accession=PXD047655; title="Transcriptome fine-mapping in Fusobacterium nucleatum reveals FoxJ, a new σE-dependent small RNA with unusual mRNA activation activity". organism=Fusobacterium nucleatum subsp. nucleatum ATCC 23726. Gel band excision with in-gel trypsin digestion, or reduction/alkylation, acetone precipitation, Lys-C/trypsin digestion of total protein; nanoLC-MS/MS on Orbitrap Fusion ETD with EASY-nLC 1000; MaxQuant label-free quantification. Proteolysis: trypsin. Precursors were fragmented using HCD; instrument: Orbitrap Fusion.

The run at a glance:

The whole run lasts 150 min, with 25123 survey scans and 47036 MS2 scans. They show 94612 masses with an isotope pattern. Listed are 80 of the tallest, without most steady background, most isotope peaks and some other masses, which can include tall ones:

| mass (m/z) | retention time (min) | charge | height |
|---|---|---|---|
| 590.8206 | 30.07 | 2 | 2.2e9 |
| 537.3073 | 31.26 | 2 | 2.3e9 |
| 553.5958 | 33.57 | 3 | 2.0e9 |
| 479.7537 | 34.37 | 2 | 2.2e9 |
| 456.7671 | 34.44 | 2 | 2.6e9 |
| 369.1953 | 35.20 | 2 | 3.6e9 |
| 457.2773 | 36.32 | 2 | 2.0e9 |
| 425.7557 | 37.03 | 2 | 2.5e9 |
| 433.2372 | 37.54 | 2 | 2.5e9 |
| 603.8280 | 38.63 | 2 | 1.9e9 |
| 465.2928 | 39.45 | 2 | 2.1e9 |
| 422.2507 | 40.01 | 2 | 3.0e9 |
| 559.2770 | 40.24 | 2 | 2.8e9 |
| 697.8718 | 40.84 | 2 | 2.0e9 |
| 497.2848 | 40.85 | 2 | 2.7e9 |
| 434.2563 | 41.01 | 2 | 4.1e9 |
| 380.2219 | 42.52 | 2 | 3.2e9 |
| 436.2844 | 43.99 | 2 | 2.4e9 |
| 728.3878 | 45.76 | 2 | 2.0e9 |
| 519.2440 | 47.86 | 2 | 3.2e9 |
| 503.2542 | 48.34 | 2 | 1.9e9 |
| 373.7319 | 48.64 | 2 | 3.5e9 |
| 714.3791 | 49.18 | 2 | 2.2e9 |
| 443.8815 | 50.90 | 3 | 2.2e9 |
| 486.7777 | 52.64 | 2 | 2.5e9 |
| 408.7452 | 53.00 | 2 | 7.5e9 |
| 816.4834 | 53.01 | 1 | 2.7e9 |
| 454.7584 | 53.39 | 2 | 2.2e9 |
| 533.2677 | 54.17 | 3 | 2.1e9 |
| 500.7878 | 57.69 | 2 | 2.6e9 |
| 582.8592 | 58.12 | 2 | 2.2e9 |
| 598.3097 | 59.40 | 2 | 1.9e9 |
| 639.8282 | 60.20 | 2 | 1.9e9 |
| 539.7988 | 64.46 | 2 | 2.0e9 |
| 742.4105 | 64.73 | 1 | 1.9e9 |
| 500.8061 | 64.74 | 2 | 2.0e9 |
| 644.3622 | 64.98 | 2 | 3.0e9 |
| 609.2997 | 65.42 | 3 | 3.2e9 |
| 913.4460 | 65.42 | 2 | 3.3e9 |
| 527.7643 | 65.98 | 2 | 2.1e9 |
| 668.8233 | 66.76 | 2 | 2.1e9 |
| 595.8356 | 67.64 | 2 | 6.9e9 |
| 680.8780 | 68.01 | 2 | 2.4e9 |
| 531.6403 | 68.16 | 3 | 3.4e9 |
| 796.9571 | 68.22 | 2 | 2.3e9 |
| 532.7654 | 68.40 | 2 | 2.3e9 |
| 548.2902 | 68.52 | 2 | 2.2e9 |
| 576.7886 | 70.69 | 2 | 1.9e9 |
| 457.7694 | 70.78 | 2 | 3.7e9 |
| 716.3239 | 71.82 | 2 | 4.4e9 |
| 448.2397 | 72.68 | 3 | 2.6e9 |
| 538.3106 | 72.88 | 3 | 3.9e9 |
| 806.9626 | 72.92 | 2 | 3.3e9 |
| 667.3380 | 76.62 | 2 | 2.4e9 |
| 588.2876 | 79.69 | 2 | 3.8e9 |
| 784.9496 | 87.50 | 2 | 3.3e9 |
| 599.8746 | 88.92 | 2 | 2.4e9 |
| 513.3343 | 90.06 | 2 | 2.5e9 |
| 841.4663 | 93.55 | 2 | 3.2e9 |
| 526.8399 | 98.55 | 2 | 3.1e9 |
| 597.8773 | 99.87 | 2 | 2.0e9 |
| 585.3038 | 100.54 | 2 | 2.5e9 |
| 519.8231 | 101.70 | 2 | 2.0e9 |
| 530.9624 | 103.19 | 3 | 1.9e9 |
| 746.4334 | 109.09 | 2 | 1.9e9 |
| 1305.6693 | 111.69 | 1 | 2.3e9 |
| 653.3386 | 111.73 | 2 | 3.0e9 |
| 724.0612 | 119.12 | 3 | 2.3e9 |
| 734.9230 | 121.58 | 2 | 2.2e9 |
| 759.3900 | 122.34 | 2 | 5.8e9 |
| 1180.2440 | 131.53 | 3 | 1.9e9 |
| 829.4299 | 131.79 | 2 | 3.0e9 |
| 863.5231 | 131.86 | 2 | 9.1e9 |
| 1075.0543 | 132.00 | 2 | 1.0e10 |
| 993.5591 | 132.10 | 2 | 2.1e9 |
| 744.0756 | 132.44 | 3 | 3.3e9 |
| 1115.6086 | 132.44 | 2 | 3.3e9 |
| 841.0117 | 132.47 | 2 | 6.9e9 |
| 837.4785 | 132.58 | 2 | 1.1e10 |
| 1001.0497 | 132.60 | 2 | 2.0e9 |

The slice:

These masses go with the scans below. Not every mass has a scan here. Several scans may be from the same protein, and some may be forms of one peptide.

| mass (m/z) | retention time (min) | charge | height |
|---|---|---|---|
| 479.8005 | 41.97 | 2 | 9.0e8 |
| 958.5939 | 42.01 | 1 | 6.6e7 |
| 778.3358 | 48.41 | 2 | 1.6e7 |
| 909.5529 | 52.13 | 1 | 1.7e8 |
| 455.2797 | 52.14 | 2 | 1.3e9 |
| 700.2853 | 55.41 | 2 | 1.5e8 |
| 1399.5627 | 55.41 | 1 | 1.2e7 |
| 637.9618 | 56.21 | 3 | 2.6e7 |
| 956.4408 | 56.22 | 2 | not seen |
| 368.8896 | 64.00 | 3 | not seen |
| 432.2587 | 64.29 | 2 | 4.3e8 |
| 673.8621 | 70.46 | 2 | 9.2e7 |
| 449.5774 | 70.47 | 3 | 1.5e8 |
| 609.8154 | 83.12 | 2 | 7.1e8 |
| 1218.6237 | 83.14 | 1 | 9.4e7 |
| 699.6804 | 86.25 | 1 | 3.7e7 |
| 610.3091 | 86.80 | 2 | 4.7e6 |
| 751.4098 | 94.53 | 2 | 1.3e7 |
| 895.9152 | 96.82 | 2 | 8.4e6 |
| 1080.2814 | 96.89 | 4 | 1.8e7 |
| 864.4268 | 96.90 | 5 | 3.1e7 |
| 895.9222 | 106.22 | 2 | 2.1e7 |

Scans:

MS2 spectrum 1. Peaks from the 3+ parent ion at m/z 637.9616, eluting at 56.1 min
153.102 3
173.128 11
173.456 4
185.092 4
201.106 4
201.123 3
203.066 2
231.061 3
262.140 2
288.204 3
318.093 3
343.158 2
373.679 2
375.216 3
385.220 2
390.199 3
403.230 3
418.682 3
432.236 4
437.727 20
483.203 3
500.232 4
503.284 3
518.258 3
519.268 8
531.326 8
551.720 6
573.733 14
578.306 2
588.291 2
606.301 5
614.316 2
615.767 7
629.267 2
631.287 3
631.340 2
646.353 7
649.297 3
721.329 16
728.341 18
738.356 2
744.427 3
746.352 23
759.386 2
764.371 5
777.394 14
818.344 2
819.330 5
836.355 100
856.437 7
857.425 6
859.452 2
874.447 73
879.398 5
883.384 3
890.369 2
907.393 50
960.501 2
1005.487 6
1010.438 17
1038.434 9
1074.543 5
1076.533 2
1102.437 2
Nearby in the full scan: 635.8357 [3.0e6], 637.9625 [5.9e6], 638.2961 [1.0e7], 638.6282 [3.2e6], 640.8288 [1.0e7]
Fragment annotation:
- 262.140: y2 +DK
- 531.326: y4 +RI
- 646.353: y5 +D
- 777.394: y6 +M
- 874.447: y7 +P
- 437.727: y7++
- 1005.487: y8 +M
- 1076.533: y9 +A
- 375.216: b3 +RFA
- 432.236: b4 +G
- 519.268: b5 +S
- 606.301: b6 +S
- 721.329: b7 +D
- 836.355: b8 +D
- 418.682: b8++
- 907.393: b9 +A
- 1038.434: b10 +M
- 883.384: b16++
- 759.386: y6-H2O
- 856.437: y7-H2O
- 857.425: y7-NH3
- 588.291: b6-H2O
- 818.344: b8-H2O
- 819.330: b8-NH3
- 890.369: b9-NH3
- 578.306: a6
- 879.398: a9
- 1010.438: a10
- 203.066: int. SD
- 231.061: int. DD
- 318.093: int. SDD
- 385.220: int. DRI
- 500.232: int. PMDR
- 728.341: int. PMDRID
Putative peptide: RFAGSSDDAMPMDRIDK - 99%
Protein: L-lysine 2,3-aminomutase (kamA, Q8RHX4)

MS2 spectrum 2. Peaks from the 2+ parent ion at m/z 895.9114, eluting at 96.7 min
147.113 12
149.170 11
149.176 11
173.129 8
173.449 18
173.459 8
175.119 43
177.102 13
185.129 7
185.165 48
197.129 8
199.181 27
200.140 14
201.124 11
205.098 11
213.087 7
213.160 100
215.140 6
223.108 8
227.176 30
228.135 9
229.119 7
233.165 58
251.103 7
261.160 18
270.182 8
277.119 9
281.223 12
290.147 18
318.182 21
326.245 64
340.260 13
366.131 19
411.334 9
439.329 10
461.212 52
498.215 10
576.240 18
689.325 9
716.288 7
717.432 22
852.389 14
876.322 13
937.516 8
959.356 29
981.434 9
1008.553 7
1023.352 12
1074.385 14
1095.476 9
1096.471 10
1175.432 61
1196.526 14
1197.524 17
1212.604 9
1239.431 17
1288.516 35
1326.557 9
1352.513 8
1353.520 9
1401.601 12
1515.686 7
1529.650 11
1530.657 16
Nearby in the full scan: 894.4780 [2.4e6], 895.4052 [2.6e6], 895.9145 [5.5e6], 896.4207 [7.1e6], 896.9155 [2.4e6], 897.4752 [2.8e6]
Fragment annotation:
- 175.119: y1 +R
- 498.215: y3 +YC[Carbamidomethyl]
- 716.288: y5 +SM
- 876.322: y6 +C[Carbamidomethyl]
- 1023.352: y7 +M[Oxidation]
- 1239.431: y9 +TD
- 1352.513: y10 +I
- 213.160: b2 +VL
- 326.245: b3 +L
- 439.329: b4 +L
- 959.356: y7-CH4SO
- 1074.385: y8-CH4SO
- 1175.432: y9-CH4SO
- 1288.516: y10-CH4SO
- 1401.601: y11-CH4SO
- 185.165: a2
- 411.334: a4
- 340.260: int. LLL
- 1353.520: y10 M+1
Putative peptide: VLLLITDM[Oxidation]C[Carbamidomethyl]SMYC[Carbamidomethyl]R - 90%
Protein: L-lysine 2,3-aminomutase (kamA, Q8RHX4)

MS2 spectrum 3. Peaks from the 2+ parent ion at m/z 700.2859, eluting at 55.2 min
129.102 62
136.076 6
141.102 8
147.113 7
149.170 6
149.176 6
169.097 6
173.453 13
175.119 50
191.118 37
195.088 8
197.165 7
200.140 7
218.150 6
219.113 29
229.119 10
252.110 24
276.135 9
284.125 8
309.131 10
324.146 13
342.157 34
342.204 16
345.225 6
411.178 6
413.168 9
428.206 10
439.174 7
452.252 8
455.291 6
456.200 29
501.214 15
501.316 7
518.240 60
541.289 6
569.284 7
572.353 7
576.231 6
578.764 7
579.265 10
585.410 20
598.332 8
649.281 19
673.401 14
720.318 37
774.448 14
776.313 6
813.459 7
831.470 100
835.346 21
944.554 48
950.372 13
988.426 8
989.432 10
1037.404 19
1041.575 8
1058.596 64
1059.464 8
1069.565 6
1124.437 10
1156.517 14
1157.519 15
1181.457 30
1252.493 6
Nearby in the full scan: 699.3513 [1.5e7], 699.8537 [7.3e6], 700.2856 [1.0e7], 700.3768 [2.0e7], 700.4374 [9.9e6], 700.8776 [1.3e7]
Fragment annotation:
- 175.119: y1 +R
- 518.240: y4 +PMD
- 649.281: y5 +M
- 720.318: y6 +A
- 835.346: y7 +D
- 950.372: y8 +D
- 1037.404: y9 +S
- 1124.437: y10 +S
- 1181.457: y11 +G
- 1252.493: y12 +A
- 219.113: b2 +FA
- 276.135: b3 +G
- 501.214: y4-NH3
- 191.118: a2
Putative peptide: FAGSSDDAMPMDR - 99%
Protein: L-lysine 2,3-aminomutase (kamA, Q8RHX4)
Likely interfering peptide: FGHNIGTTAGVGIR/2 at m/z 700.38, with b3 342.157, y3 345.225, b4 456.200, y5 501.316, b5 569.284, y6 572.353, y7 673.401, y8 774.448, y9 831.470, y10 944.554, y11 1058.596

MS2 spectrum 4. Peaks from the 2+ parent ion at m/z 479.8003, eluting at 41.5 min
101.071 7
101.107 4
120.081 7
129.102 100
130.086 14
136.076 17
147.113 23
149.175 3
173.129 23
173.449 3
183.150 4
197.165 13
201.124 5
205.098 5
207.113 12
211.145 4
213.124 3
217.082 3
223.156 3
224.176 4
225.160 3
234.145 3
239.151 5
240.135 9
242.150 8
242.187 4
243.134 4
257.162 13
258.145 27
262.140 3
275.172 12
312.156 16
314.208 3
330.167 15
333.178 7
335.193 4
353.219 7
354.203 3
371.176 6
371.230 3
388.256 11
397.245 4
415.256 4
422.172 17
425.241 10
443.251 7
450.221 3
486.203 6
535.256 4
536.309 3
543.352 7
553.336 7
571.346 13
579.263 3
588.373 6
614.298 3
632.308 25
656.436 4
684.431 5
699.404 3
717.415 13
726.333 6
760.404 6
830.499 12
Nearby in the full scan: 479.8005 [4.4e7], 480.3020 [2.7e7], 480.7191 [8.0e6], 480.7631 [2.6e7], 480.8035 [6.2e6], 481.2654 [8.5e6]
Fragment annotation:
- 147.113: y1 +K
- 275.172: y2 +Q
- 388.256: y3 +I
- 588.373: y5 +SI
- 717.415: y6 +E
- 830.499: y7 +L
- 242.187: b2 +KL
- 371.230: b3 +E
- 571.346: b5 +SI
- 684.431: b6 +I
- 129.102: y1-H2O
- 130.086: y1-NH3
- 257.162: y2-H2O
- 258.145: y2-NH3
- 699.404: y6-H2O
- 224.176: b2-H2O
- 225.160: b2-NH3
- 353.219: b3-H2O
- 354.203: b3-NH3
- 553.336: b5-H2O
- 101.107: a1
- 543.352: a5
- 656.436: a6
- 312.156: int. LES-H2O
- 314.208: int. SII
- 330.167: int. LES
- 443.251: int. LESI
- 101.071: Imm-Q
Putative peptide: KLESIIQK - 99%
Protein: L-lysine 2,3-aminomutase (kamA, Q8RHX4)

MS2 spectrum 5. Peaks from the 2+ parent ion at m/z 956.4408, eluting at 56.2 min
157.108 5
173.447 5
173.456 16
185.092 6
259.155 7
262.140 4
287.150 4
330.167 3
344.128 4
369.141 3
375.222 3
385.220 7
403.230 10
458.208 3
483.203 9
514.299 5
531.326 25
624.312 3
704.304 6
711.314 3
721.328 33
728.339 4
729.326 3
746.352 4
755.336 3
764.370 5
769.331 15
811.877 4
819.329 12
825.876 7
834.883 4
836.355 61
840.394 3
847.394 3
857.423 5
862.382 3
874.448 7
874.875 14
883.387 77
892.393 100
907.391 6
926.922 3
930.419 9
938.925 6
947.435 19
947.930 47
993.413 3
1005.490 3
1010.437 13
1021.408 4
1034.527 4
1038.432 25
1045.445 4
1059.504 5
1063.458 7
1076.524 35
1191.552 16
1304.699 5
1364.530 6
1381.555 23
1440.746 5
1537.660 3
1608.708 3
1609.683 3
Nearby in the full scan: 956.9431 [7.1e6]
The same neutral mass as scan 1, at another charge and at about the same time. The peaks in common include that scan's b9, b10, b16++, y2, y4, y7, y8 and y9.
Fragment annotation:
- 262.140: y2 +DK
- 375.222: y3 +I
- 531.326: y4 +R
- 874.448: y7 +PMD
- 1005.490: y8 +M
- 1076.524: y9 +A
- 1191.552: y10 +D
- 1608.708: y15
- 721.328: b7
- 836.355: b8 +D
- 907.391: b9 +A
- 1038.432: b10 +M
- 1381.555: b13 +PMD
- 1537.660: b14 +R
- 769.331: b14++
- 825.876: b15++ +I
- 883.387: b16++ +D
- 514.299: y4-NH3
- 857.423: y7-NH3
- 1059.504: y9-NH3
- 287.150: b2-NH3
- 704.304: b7-NH3
- 819.329: b8-NH3
- 1021.408: b10-NH3
- 1364.530: b13-NH3
- 874.875: b16-NH3++
- 1010.437: a10
- 947.435: precursor-H2O++
- 947.930: precursor-NH3++
- 344.128: int. PMD
- 385.220: int. DRI
- 728.339: int. PMDRID
Putative peptide: RFAGSSDDAMPMDRIDK - 99%
Protein: L-lysine 2,3-aminomutase (kamA, Q8RHX4)

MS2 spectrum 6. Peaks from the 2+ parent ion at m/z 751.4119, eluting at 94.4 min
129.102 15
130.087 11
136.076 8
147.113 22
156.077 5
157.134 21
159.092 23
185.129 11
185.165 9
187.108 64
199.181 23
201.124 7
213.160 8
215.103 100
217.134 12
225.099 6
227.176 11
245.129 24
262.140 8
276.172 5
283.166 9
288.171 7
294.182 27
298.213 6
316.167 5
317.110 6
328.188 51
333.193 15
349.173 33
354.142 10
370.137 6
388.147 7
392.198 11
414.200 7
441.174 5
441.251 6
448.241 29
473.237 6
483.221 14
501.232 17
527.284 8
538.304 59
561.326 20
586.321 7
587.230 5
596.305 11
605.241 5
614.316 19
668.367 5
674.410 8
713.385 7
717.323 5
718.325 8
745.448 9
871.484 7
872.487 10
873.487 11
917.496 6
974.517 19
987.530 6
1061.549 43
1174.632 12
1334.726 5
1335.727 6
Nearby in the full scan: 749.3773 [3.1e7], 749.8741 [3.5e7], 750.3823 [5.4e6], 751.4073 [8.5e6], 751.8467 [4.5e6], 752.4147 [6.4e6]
Fragment annotation:
- 147.113: y1 +K
- 262.140: y2 +D
- 349.173: y3 +S
- 448.241: y4 +V
- 561.326: y5 +L
- 674.410: y6 +L
- 745.448: y7 +A
- 917.496: y9 +GD
- 974.517: y10 +G
- 1061.549: y11 +S
- 1174.632: y12 +L
- 215.103: b2 +DV
- 328.188: b3 +L
- 129.102: y1-H2O
- 130.087: y1-NH3
- 187.108: a2
- 157.134: int. AL-CO
- 185.129: int. AL
- 185.165: int. VL-CO
- 199.181: int. LL-CO
- 201.124: int. LS
- 213.160: int. VL
- 227.176: int. LL
- 298.213: int. ALL
- 317.110: int. SGGD
Putative peptide: DVLLSGGDALLVSDK - 99%
Protein: L-lysine 2,3-aminomutase (kamA, Q8RHX4)

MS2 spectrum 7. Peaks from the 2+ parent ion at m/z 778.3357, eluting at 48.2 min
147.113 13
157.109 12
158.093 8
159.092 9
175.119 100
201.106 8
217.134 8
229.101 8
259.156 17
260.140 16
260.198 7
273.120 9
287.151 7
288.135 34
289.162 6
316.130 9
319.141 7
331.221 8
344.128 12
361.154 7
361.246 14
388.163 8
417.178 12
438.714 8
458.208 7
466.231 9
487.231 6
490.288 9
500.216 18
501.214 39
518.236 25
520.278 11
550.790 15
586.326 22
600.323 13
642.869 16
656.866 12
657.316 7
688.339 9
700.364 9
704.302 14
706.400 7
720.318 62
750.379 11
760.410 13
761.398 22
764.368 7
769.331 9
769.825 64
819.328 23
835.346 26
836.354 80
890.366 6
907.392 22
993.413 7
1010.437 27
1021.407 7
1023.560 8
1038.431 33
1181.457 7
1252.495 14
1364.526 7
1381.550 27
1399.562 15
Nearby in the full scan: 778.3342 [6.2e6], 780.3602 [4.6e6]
Against scan 3, this peptide measures about 156.10 Da heavier. Recurring here: that scan's y1, y4, y6, y7, y11 and y12.
Fragment annotation:
- 175.119: y1 +R
- 518.236: y4 +PMD
- 720.318: y6 +AM
- 835.346: y7 +D
- 1181.457: y11
- 1252.495: y12 +A
- 1399.562: y13 +F
- 836.354: b8
- 907.392: b9 +A
- 1038.431: b10 +M
- 1381.550: b13 +PMD
- 157.109: y1-H2O
- 158.093: y1-NH3
- 273.120: y2-NH3
- 501.214: y4-NH3
- 287.151: b2-NH3
- 704.302: b7-NH3
- 819.328: b8-NH3
- 890.366: b9-NH3
- 1021.407: b10-NH3
- 1364.526: b13-NH3
- 1010.437: a10
- 769.331: precursor-H2O++
- 769.825: precursor-NH3++
- 201.106: int. MP-CO
- 229.101: int. MP
- 344.128: int. PMD
Putative peptide: RFAGSSDDAMPMDR - 99%
Protein: L-lysine 2,3-aminomutase (kamA, Q8RHX4)

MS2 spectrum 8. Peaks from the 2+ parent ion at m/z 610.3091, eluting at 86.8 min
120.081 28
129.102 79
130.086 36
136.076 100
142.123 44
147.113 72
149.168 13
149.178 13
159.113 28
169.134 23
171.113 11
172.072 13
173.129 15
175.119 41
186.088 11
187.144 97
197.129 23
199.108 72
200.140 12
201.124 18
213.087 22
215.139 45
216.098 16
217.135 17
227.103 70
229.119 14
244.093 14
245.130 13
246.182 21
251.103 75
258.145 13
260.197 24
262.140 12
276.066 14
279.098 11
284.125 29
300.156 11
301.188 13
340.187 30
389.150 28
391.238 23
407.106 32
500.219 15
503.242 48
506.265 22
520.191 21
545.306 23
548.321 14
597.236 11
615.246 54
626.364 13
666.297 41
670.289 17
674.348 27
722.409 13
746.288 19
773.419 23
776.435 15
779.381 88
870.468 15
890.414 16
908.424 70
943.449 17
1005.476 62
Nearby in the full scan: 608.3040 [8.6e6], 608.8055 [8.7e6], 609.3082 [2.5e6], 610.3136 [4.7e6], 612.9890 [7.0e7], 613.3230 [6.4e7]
Fragment annotation:
- 147.113: y1 +K
- 260.197: y2 +L
- 391.238: y3 +M
- 506.265: y4 +N[Deamidated]
- 666.297: y5 +C[Carbamidomethyl]
- 779.381: y6 +L
- 908.424: y7 +E
- 1005.476: y8 +P
- 503.242: y8++
- 215.139: b2 +IT
- 129.102: y1-H2O
- 130.086: y1-NH3
- 890.414: y7-H2O
- 197.129: b2-H2O
- 187.144: a2
- 340.187: int. PEL
- 389.150: int. LC[Carbamidomethyl]N[Deamidated]
- 407.106: int. C[Carbamidomethyl]N[Deamidated]M
- 500.219: int. PELC[Carbamidomethyl]
- 520.191: int. LC[Carbamidomethyl]N[Deamidated]M
- 615.246: int. PELC[Carbamidomethyl]N[Deamidated]
- 746.288: int. PELC[Carbamidomethyl]N[Deamidated]M
Putative peptide: ITPELC[Carbamidomethyl]N[Deamidated]MLK - 99%
Protein: L-lysine 2,3-aminomutase (kamA, Q8RHX4)

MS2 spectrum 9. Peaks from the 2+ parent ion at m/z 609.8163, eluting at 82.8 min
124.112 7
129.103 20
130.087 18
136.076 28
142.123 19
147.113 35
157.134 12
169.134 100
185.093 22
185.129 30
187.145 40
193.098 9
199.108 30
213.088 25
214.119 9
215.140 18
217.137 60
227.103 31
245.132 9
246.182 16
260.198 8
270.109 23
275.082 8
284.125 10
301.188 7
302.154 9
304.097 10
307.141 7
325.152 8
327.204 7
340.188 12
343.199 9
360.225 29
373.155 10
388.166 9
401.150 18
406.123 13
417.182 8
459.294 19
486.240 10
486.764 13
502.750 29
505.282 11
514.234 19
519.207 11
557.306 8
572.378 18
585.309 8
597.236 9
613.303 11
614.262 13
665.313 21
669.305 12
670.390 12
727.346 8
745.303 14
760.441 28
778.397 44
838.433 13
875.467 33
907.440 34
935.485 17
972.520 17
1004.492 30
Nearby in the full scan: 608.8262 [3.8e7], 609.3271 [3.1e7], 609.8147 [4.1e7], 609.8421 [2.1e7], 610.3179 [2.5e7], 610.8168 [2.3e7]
Relative to scan 8, the neutral mass is about 0.99 Da lighter. Recurring here: scan 8's b2, y1 and y2. Shifted by that mass: that scan's y4 to 505.282, y5 to 665.313, y6 to 778.397, y7 to 907.440, y8 to 1004.492.
Fragment annotation:
- 147.113: y1 +K
- 260.198: y2 +L
- 505.282: y4 +NM
- 665.313: y5 +C[Carbamidomethyl]
- 778.397: y6 +L
- 907.440: y7 +E
- 1004.492: y8 +P
- 502.750: y8++
- 215.140: b2 +IT
- 129.103: y1-H2O
- 130.087: y1-NH3
- 187.145: a2
- 340.188: int. PEL
- 388.166: int. LC[Carbamidomethyl]N
- 406.123: int. C[Carbamidomethyl]NM
- 519.207: int. LC[Carbamidomethyl]NM
- 614.262: int. PELC[Carbamidomethyl]N
- 745.303: int. PELC[Carbamidomethyl]NM
Putative peptide: ITPELC[Carbamidomethyl]NMLK - 99%
Protein: L-lysine 2,3-aminomutase (kamA, Q8RHX4)
Likely interfering peptide: LMPDGMLVNVK/2 at m/z 608.83, with b2 245.132, y2 246.182, y3 360.225, y4 459.294, b5 514.234, y5 572.378, y7 760.441, y8 875.467, y9 972.520

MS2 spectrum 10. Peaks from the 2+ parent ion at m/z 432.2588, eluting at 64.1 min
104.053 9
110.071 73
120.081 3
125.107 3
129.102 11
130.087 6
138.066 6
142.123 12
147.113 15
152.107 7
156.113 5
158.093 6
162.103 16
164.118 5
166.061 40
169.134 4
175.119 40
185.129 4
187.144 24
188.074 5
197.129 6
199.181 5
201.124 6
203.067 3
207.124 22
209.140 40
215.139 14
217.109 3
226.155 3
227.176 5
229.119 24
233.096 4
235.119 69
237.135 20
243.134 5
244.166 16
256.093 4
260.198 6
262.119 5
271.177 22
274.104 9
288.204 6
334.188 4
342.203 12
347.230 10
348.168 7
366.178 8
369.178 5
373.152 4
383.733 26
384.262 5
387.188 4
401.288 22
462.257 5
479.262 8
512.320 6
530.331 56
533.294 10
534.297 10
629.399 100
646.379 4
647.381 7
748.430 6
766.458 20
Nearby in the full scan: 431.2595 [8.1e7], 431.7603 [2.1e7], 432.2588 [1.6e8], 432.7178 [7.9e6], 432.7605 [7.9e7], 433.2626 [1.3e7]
Fragment annotation:
- 175.119: y1 +R
- 288.204: y2 +I
- 401.288: y3 +I
- 530.331: y4 +E
- 629.399: y5 +V
- 766.458: y6 +H
- 383.733: y6++
- 235.119: b2 +PH
- 334.188: b3 +V
- 158.093: y1-NH3
- 271.177: y2-NH3
- 384.262: y3-NH3
- 512.320: y4-H2O
- 217.109: b2-H2O
- 207.124: a2
- 199.181: int. II-CO
- 201.124: int. VE-CO
- 209.140: int. HV-CO
- 215.139: int. EI-CO
- 227.176: int. II
- 229.119: int. VE
- 237.135: int. HV
- 243.134: int. EI
- 342.203: int. VEI
- 348.168: int. HVE-H2O
- 366.178: int. HVE
- 479.262: int. HVEI
- 110.071: Imm-H
Putative peptide: PHVEIIR - 99%
Protein: L-lysine 2,3-aminomutase (kamA, Q8RHX4)

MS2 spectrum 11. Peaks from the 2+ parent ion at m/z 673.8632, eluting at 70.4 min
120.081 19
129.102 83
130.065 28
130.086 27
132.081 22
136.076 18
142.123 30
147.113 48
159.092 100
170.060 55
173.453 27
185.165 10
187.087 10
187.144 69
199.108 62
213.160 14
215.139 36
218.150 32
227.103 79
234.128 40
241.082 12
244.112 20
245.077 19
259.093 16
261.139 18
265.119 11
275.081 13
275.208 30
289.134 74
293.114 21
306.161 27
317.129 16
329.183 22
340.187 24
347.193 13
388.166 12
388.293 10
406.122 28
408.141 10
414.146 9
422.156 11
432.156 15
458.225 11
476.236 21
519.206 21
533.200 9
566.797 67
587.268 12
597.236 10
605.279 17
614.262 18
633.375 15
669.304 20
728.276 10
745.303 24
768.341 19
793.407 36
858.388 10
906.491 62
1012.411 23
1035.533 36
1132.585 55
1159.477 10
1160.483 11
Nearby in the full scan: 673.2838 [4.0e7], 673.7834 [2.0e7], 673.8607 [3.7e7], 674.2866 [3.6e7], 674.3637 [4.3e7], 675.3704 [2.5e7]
Against scan 9, this peptide measures about 128.09 Da heavier. Recurring here: scan 9's b2 and y1. Shifted by that mass: that scan's y2 to 388.293 (y3 here), y4 to 633.375 (y5 here), y5 to 793.407 (y6 here), y6 to 906.491 (y7 here), y7 to 1035.533 (y8 here).
Fragment annotation:
- 147.113: y1 +K
- 275.208: y2 +K
- 388.293: y3 +L
- 633.375: y5 +NM
- 793.407: y6 +C[Carbamidomethyl]
- 906.491: y7 +L
- 1035.533: y8 +E
- 1132.585: y9 +P
- 566.797: y9++
- 215.139: b2 +IT
- 129.102: y1-H2O
- 130.086: y1-NH3
- 187.144: a2
- 340.187: int. PEL
- 388.166: int. LC[Carbamidomethyl]N
- 406.122: int. C[Carbamidomethyl]NM
- 519.206: int. LC[Carbamidomethyl]NM
- 614.262: int. PELC[Carbamidomethyl]N
- 745.303: int. PELC[Carbamidomethyl]NM
Putative peptide: ITPELC[Carbamidomethyl]NMLKK - 99%
Protein: L-lysine 2,3-aminomutase (kamA, Q8RHX4)
Likely interfering peptide: WFDEYEEEAK/2 at m/z 673.28, with y2 218.150, y3 347.193, y4 476.236, y5 605.279, y6 768.341, y8 1012.411, y9 1159.477

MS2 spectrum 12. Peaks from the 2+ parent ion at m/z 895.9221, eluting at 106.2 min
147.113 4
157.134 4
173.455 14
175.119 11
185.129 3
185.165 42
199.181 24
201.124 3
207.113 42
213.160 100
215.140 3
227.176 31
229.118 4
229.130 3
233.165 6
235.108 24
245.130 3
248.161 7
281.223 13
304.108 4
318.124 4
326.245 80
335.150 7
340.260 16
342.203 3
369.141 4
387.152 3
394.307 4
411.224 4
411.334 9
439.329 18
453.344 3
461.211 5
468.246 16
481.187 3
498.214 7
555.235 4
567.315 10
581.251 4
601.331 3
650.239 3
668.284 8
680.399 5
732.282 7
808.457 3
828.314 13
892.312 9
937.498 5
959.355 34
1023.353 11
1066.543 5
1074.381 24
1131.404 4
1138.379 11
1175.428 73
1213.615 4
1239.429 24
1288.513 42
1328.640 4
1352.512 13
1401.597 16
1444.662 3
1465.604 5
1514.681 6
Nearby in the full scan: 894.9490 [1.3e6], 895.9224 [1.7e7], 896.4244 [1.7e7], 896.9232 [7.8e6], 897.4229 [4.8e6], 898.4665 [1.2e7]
Same precursor as scan 2, but 10 min later. A modification may sit on another residue here, which would move the fragments between the two sites. Recurring here: that scan's b2, b3, b4, y1, y3, y7, y9 and y10.
Fragment annotation:
- 175.119: y1 +R
- 335.150: y2 +C[Carbamidomethyl]
- 498.214: y3 +Y
- 732.282: y5 +SM[Oxidation]
- 892.312: y6 +C[Carbamidomethyl]
- 1023.353: y7 +M
- 1138.379: y8 +D
- 1239.429: y9 +T
- 1352.512: y10 +I
- 1465.604: y11 +L
- 213.160: b2 +VL
- 326.245: b3 +L
- 439.329: b4 +L
- 318.124: y2-NH3
- 481.187: y3-NH3
- 581.251: y4-CH4SO
- 668.284: y5-CH4SO
- 828.314: y6-CH4SO
- 959.355: y7-CH4SO
- 1074.381: y8-CH4SO
- 1175.428: y9-CH4SO
- 1288.513: y10-CH4SO
- 1401.597: y11-CH4SO
- 1514.681: y12-CH4SO
- 185.165: a2
- 411.334: a4
- 199.181: int. LL-CO
- 215.140: int. IT
- 227.176: int. LL
- 340.260: int. LLL
- 453.344: int. LLLI
Putative peptide: VLLLITDMC[Carbamidomethyl]SM[Oxidation]YC[Carbamidomethyl]R - 99%
Protein: L-lysine 2,3-aminomutase (kamA, Q8RHX4)

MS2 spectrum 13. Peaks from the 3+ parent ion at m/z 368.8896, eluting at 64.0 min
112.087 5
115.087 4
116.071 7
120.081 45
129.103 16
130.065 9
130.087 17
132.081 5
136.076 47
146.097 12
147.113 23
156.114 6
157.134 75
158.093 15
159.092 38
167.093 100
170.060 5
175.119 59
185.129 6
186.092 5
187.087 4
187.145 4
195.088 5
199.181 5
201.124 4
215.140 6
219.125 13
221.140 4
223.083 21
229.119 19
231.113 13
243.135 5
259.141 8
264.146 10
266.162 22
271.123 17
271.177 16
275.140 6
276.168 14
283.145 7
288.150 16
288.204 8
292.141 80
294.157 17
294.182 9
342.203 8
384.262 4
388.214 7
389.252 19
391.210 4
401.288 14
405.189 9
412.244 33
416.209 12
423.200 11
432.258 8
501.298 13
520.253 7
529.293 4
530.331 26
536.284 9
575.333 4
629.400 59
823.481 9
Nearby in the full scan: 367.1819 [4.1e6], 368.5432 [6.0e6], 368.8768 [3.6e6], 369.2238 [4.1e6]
Against scan 10, the neutral mass is about 241.14 Da heavier. Recurring here: scan 10's y1, y2, y3, y4 and y5. Moved by the same mass: that scan's b3 to 575.333 (b5 here).
Fragment annotation:
- 175.119: y1 +R
- 288.204: y2 +I
- 401.288: y3 +I
- 530.331: y4 +E
- 629.400: y5 +V
- 823.481: y6 +H[Carbamidomethyl]
- 412.244: y6++
- 185.129: b2 +AI
- 575.333: b5 +PH[Carbamidomethyl]V
- 158.093: y1-NH3
- 271.177: y2-NH3
- 384.262: y3-NH3
- 157.134: a2
- 342.203: int. VEI
- 391.210: int. PH[Carbamidomethyl]V
- 405.189: int. H[Carbamidomethyl]VE-H2O
- 423.200: int. H[Carbamidomethyl]VE
- 520.253: int. PH[Carbamidomethyl]VE
- 536.284: int. H[Carbamidomethyl]VEI
- 112.087: Imm-R-NH3
Putative peptide: AIPH[Carbamidomethyl]VEIIR - 90%
Protein: L-lysine 2,3-aminomutase (kamA, Q8RHX4)

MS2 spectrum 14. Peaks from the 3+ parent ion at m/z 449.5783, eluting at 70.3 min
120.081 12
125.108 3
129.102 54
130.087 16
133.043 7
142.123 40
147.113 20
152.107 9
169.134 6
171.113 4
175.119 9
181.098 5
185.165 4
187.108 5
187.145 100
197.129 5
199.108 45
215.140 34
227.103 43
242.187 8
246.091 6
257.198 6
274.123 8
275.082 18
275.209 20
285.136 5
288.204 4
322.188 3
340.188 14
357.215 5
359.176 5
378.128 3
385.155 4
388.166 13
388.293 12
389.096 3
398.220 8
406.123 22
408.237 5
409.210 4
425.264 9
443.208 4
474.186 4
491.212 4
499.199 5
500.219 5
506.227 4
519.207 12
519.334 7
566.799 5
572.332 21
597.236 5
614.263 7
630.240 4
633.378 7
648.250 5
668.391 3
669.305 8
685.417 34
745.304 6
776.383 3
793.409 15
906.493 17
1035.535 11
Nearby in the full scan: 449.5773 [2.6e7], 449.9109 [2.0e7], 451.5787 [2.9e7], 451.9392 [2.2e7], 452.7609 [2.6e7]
Same neutral mass as scan 11, at another charge and at about the same time. Recurring here: scan 11's y1, y2, y3, y5, y6, y7, y8 and y9++.
Fragment annotation:
- 147.113: y1 +K
- 275.209: y2 +K
- 388.293: y3 +L
- 519.334: y4 +M
- 633.378: y5 +N
- 793.409: y6 +C[Carbamidomethyl]
- 906.493: y7 +L
- 1035.535: y8 +E
- 566.799: y9++ +P
- 215.140: b2 +IT
- 129.102: y1-H2O
- 130.087: y1-NH3
- 257.198: y2-H2O
- 776.383: y6-NH3
- 197.129: b2-H2O
- 187.145: a2
- 340.188: int. PEL
- 359.176: int. NML
- 388.166: int. LC[Carbamidomethyl]N
- 406.123: int. C[Carbamidomethyl]NM
- 500.219: int. PELC[Carbamidomethyl]
- 519.207: int. LC[Carbamidomethyl]NM
- 614.263: int. PELC[Carbamidomethyl]N
- 745.304: int. PELC[Carbamidomethyl]NM
- 133.043: Imm-C(cam)
Putative peptide: ITPELC[Carbamidomethyl]NMLKK - 99%
Protein: L-lysine 2,3-aminomutase (kamA, Q8RHX4)

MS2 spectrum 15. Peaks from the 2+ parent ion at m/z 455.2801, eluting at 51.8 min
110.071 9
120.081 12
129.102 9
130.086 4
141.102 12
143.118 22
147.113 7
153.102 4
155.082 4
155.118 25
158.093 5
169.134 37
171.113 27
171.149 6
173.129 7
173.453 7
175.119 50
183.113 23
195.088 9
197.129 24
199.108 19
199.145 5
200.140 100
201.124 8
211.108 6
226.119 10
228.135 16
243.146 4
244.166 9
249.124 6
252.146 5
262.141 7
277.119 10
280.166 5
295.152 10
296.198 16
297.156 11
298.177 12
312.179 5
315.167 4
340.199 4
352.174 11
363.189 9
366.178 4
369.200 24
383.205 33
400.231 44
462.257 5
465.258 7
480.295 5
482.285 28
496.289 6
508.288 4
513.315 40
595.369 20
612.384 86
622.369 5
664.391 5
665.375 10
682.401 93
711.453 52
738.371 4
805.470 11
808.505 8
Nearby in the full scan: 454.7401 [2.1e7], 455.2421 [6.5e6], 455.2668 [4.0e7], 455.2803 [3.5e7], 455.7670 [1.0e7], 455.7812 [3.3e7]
Fragment annotation:
- 175.119: y1 +R
- 400.231: y3 +PQ
- 513.315: y4 +L
- 612.384: y5 +V
- 711.453: y6 +V
- 808.505: y7 +P
- 199.108: b2 +TP
- 298.177: b3 +V
- 158.093: y1-NH3
- 383.205: y3-NH3
- 496.289: y4-NH3
- 280.166: b3-H2O
- 171.113: a2
- 296.198: int. PVV
Putative peptide: TPVVLPQR - 99%
Protein: L-lysine 2,3-aminomutase (kamA, Q8RHX4)
Likely interfering peptide: NISLLGHR/2 at m/z 455.27, with b2 228.135, y2 312.179, b3 315.167, y3 369.200, y4 482.285, y5 595.369, y6 682.401

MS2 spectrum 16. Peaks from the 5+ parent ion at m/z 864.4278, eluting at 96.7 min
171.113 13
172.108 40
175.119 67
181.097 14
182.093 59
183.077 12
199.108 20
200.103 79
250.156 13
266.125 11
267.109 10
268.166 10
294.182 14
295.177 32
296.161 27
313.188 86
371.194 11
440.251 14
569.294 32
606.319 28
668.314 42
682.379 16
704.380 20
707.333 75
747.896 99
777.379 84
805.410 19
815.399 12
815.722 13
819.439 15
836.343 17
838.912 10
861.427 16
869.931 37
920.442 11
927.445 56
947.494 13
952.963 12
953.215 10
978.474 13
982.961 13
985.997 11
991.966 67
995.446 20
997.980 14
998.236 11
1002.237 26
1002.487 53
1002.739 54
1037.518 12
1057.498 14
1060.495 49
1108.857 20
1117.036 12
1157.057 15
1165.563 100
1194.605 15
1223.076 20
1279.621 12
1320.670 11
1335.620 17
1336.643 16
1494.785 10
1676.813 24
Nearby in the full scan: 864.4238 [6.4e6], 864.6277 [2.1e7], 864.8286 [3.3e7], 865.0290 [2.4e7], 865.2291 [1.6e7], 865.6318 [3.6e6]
Fragment annotation:
- 175.119: y1 +R
- 606.319: y10++
- 704.380: y12++ +PV
- 1494.785: y13 +S
- 747.896: y13++
- 805.410: y14++ +D
- 869.931: y15++ +E
- 927.445: y16++ +D
- 991.966: y17++ +E
- 1060.495: y18++ +H
- 707.333: y18+++
- 1117.036: y19++ +L
- 1165.563: y20++ +P
- 777.379: y20+++
- 1223.076: y21++ +D
- 815.722: y21+++
- 1279.621: y22++ +L
- 1108.857: y29+++
- 200.103: b2 +QA
- 313.188: b3 +I
- 1194.605: y10-NH3
- 982.961: y17-H2O++
- 1157.057: y20-NH3++
- 182.093: b2-H2O
- 183.077: b2-NH3
- 295.177: b3-H2O
- 296.161: b3-NH3
- 815.399: b15-H2O++
- 985.997: b18-H2O++
- 172.108: a2
- 171.113: int. GL
- 181.097: int. PT-H2O
- 199.108: int. PT
- 266.125: int. HQ
- 267.109: int. HE
- 268.166: int. PGL
- 294.182: int. PVP
- 371.194: int. IQE
- 440.251: int. PTIQ
- 569.294: int. PTIQE
- 682.379: int. PTIQEI
Putative peptide: QAIPTIQEIHQSDADLLDPLHEDEDSPVPGLTHRYPDR - 90%
Protein: L-lysine 2,3-aminomutase (kamA, Q8RHX4)

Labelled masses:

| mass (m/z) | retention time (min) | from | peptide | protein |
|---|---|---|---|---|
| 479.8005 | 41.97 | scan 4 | KLESIIQK | kamA |
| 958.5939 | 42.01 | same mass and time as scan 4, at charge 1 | KLESIIQK | kamA |
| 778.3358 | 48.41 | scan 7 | RFAGSSDDAMPMDR | kamA |
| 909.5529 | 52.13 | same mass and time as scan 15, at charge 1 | TPVVLPQR | kamA |
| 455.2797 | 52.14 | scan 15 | TPVVLPQR | kamA |
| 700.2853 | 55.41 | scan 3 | FAGSSDDAMPMDR | kamA |
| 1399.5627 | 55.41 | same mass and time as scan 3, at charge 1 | FAGSSDDAMPMDR | kamA |
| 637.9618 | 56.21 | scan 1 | RFAGSSDDAMPMDRIDK | kamA |
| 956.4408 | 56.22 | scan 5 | RFAGSSDDAMPMDRIDK | kamA |
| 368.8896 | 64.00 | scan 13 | AIPH[Carbamidomethyl]VEIIR | kamA |
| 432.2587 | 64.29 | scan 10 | PHVEIIR | kamA |
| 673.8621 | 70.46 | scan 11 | ITPELC[Carbamidomethyl]NMLKK | kamA |
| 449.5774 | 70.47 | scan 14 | ITPELC[Carbamidomethyl]NMLKK | kamA |
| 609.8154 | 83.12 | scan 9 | ITPELC[Carbamidomethyl]NMLK | kamA |
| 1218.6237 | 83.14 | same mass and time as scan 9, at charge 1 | ITPELC[Carbamidomethyl]NMLK | kamA |
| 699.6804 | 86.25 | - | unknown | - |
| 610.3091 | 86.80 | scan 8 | ITPELC[Carbamidomethyl]N[Deamidated]MLK | kamA |
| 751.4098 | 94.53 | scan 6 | DVLLSGGDALLVSDK | kamA |
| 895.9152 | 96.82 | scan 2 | VLLLITDM[Oxidation]C[Carbamidomethyl]SMYC[Carbamidomethyl]R | kamA |
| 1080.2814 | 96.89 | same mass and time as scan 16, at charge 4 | QAIPTIQEIHQSDADLLDPLHEDEDSPVPGLTHRYPDR | kamA |
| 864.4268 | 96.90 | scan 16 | QAIPTIQEIHQSDADLLDPLHEDEDSPVPGLTHRYPDR | kamA |
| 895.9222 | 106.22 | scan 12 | VLLLITDMC[Carbamidomethyl]SM[Oxidation]YC[Carbamidomethyl]R | kamA |

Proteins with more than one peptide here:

- Scans 1, 2, 3, 4, 5, 6, 7, 8, 9, 10, 11, 12, 13, 14, 15 and 16: 12 peptides of L-lysine 2,3-aminomutase (kamA, Q8RHX4). These scans cover residues 81-132, 138-154, 167-189, 192-200 and 205-223 of its 425 residues.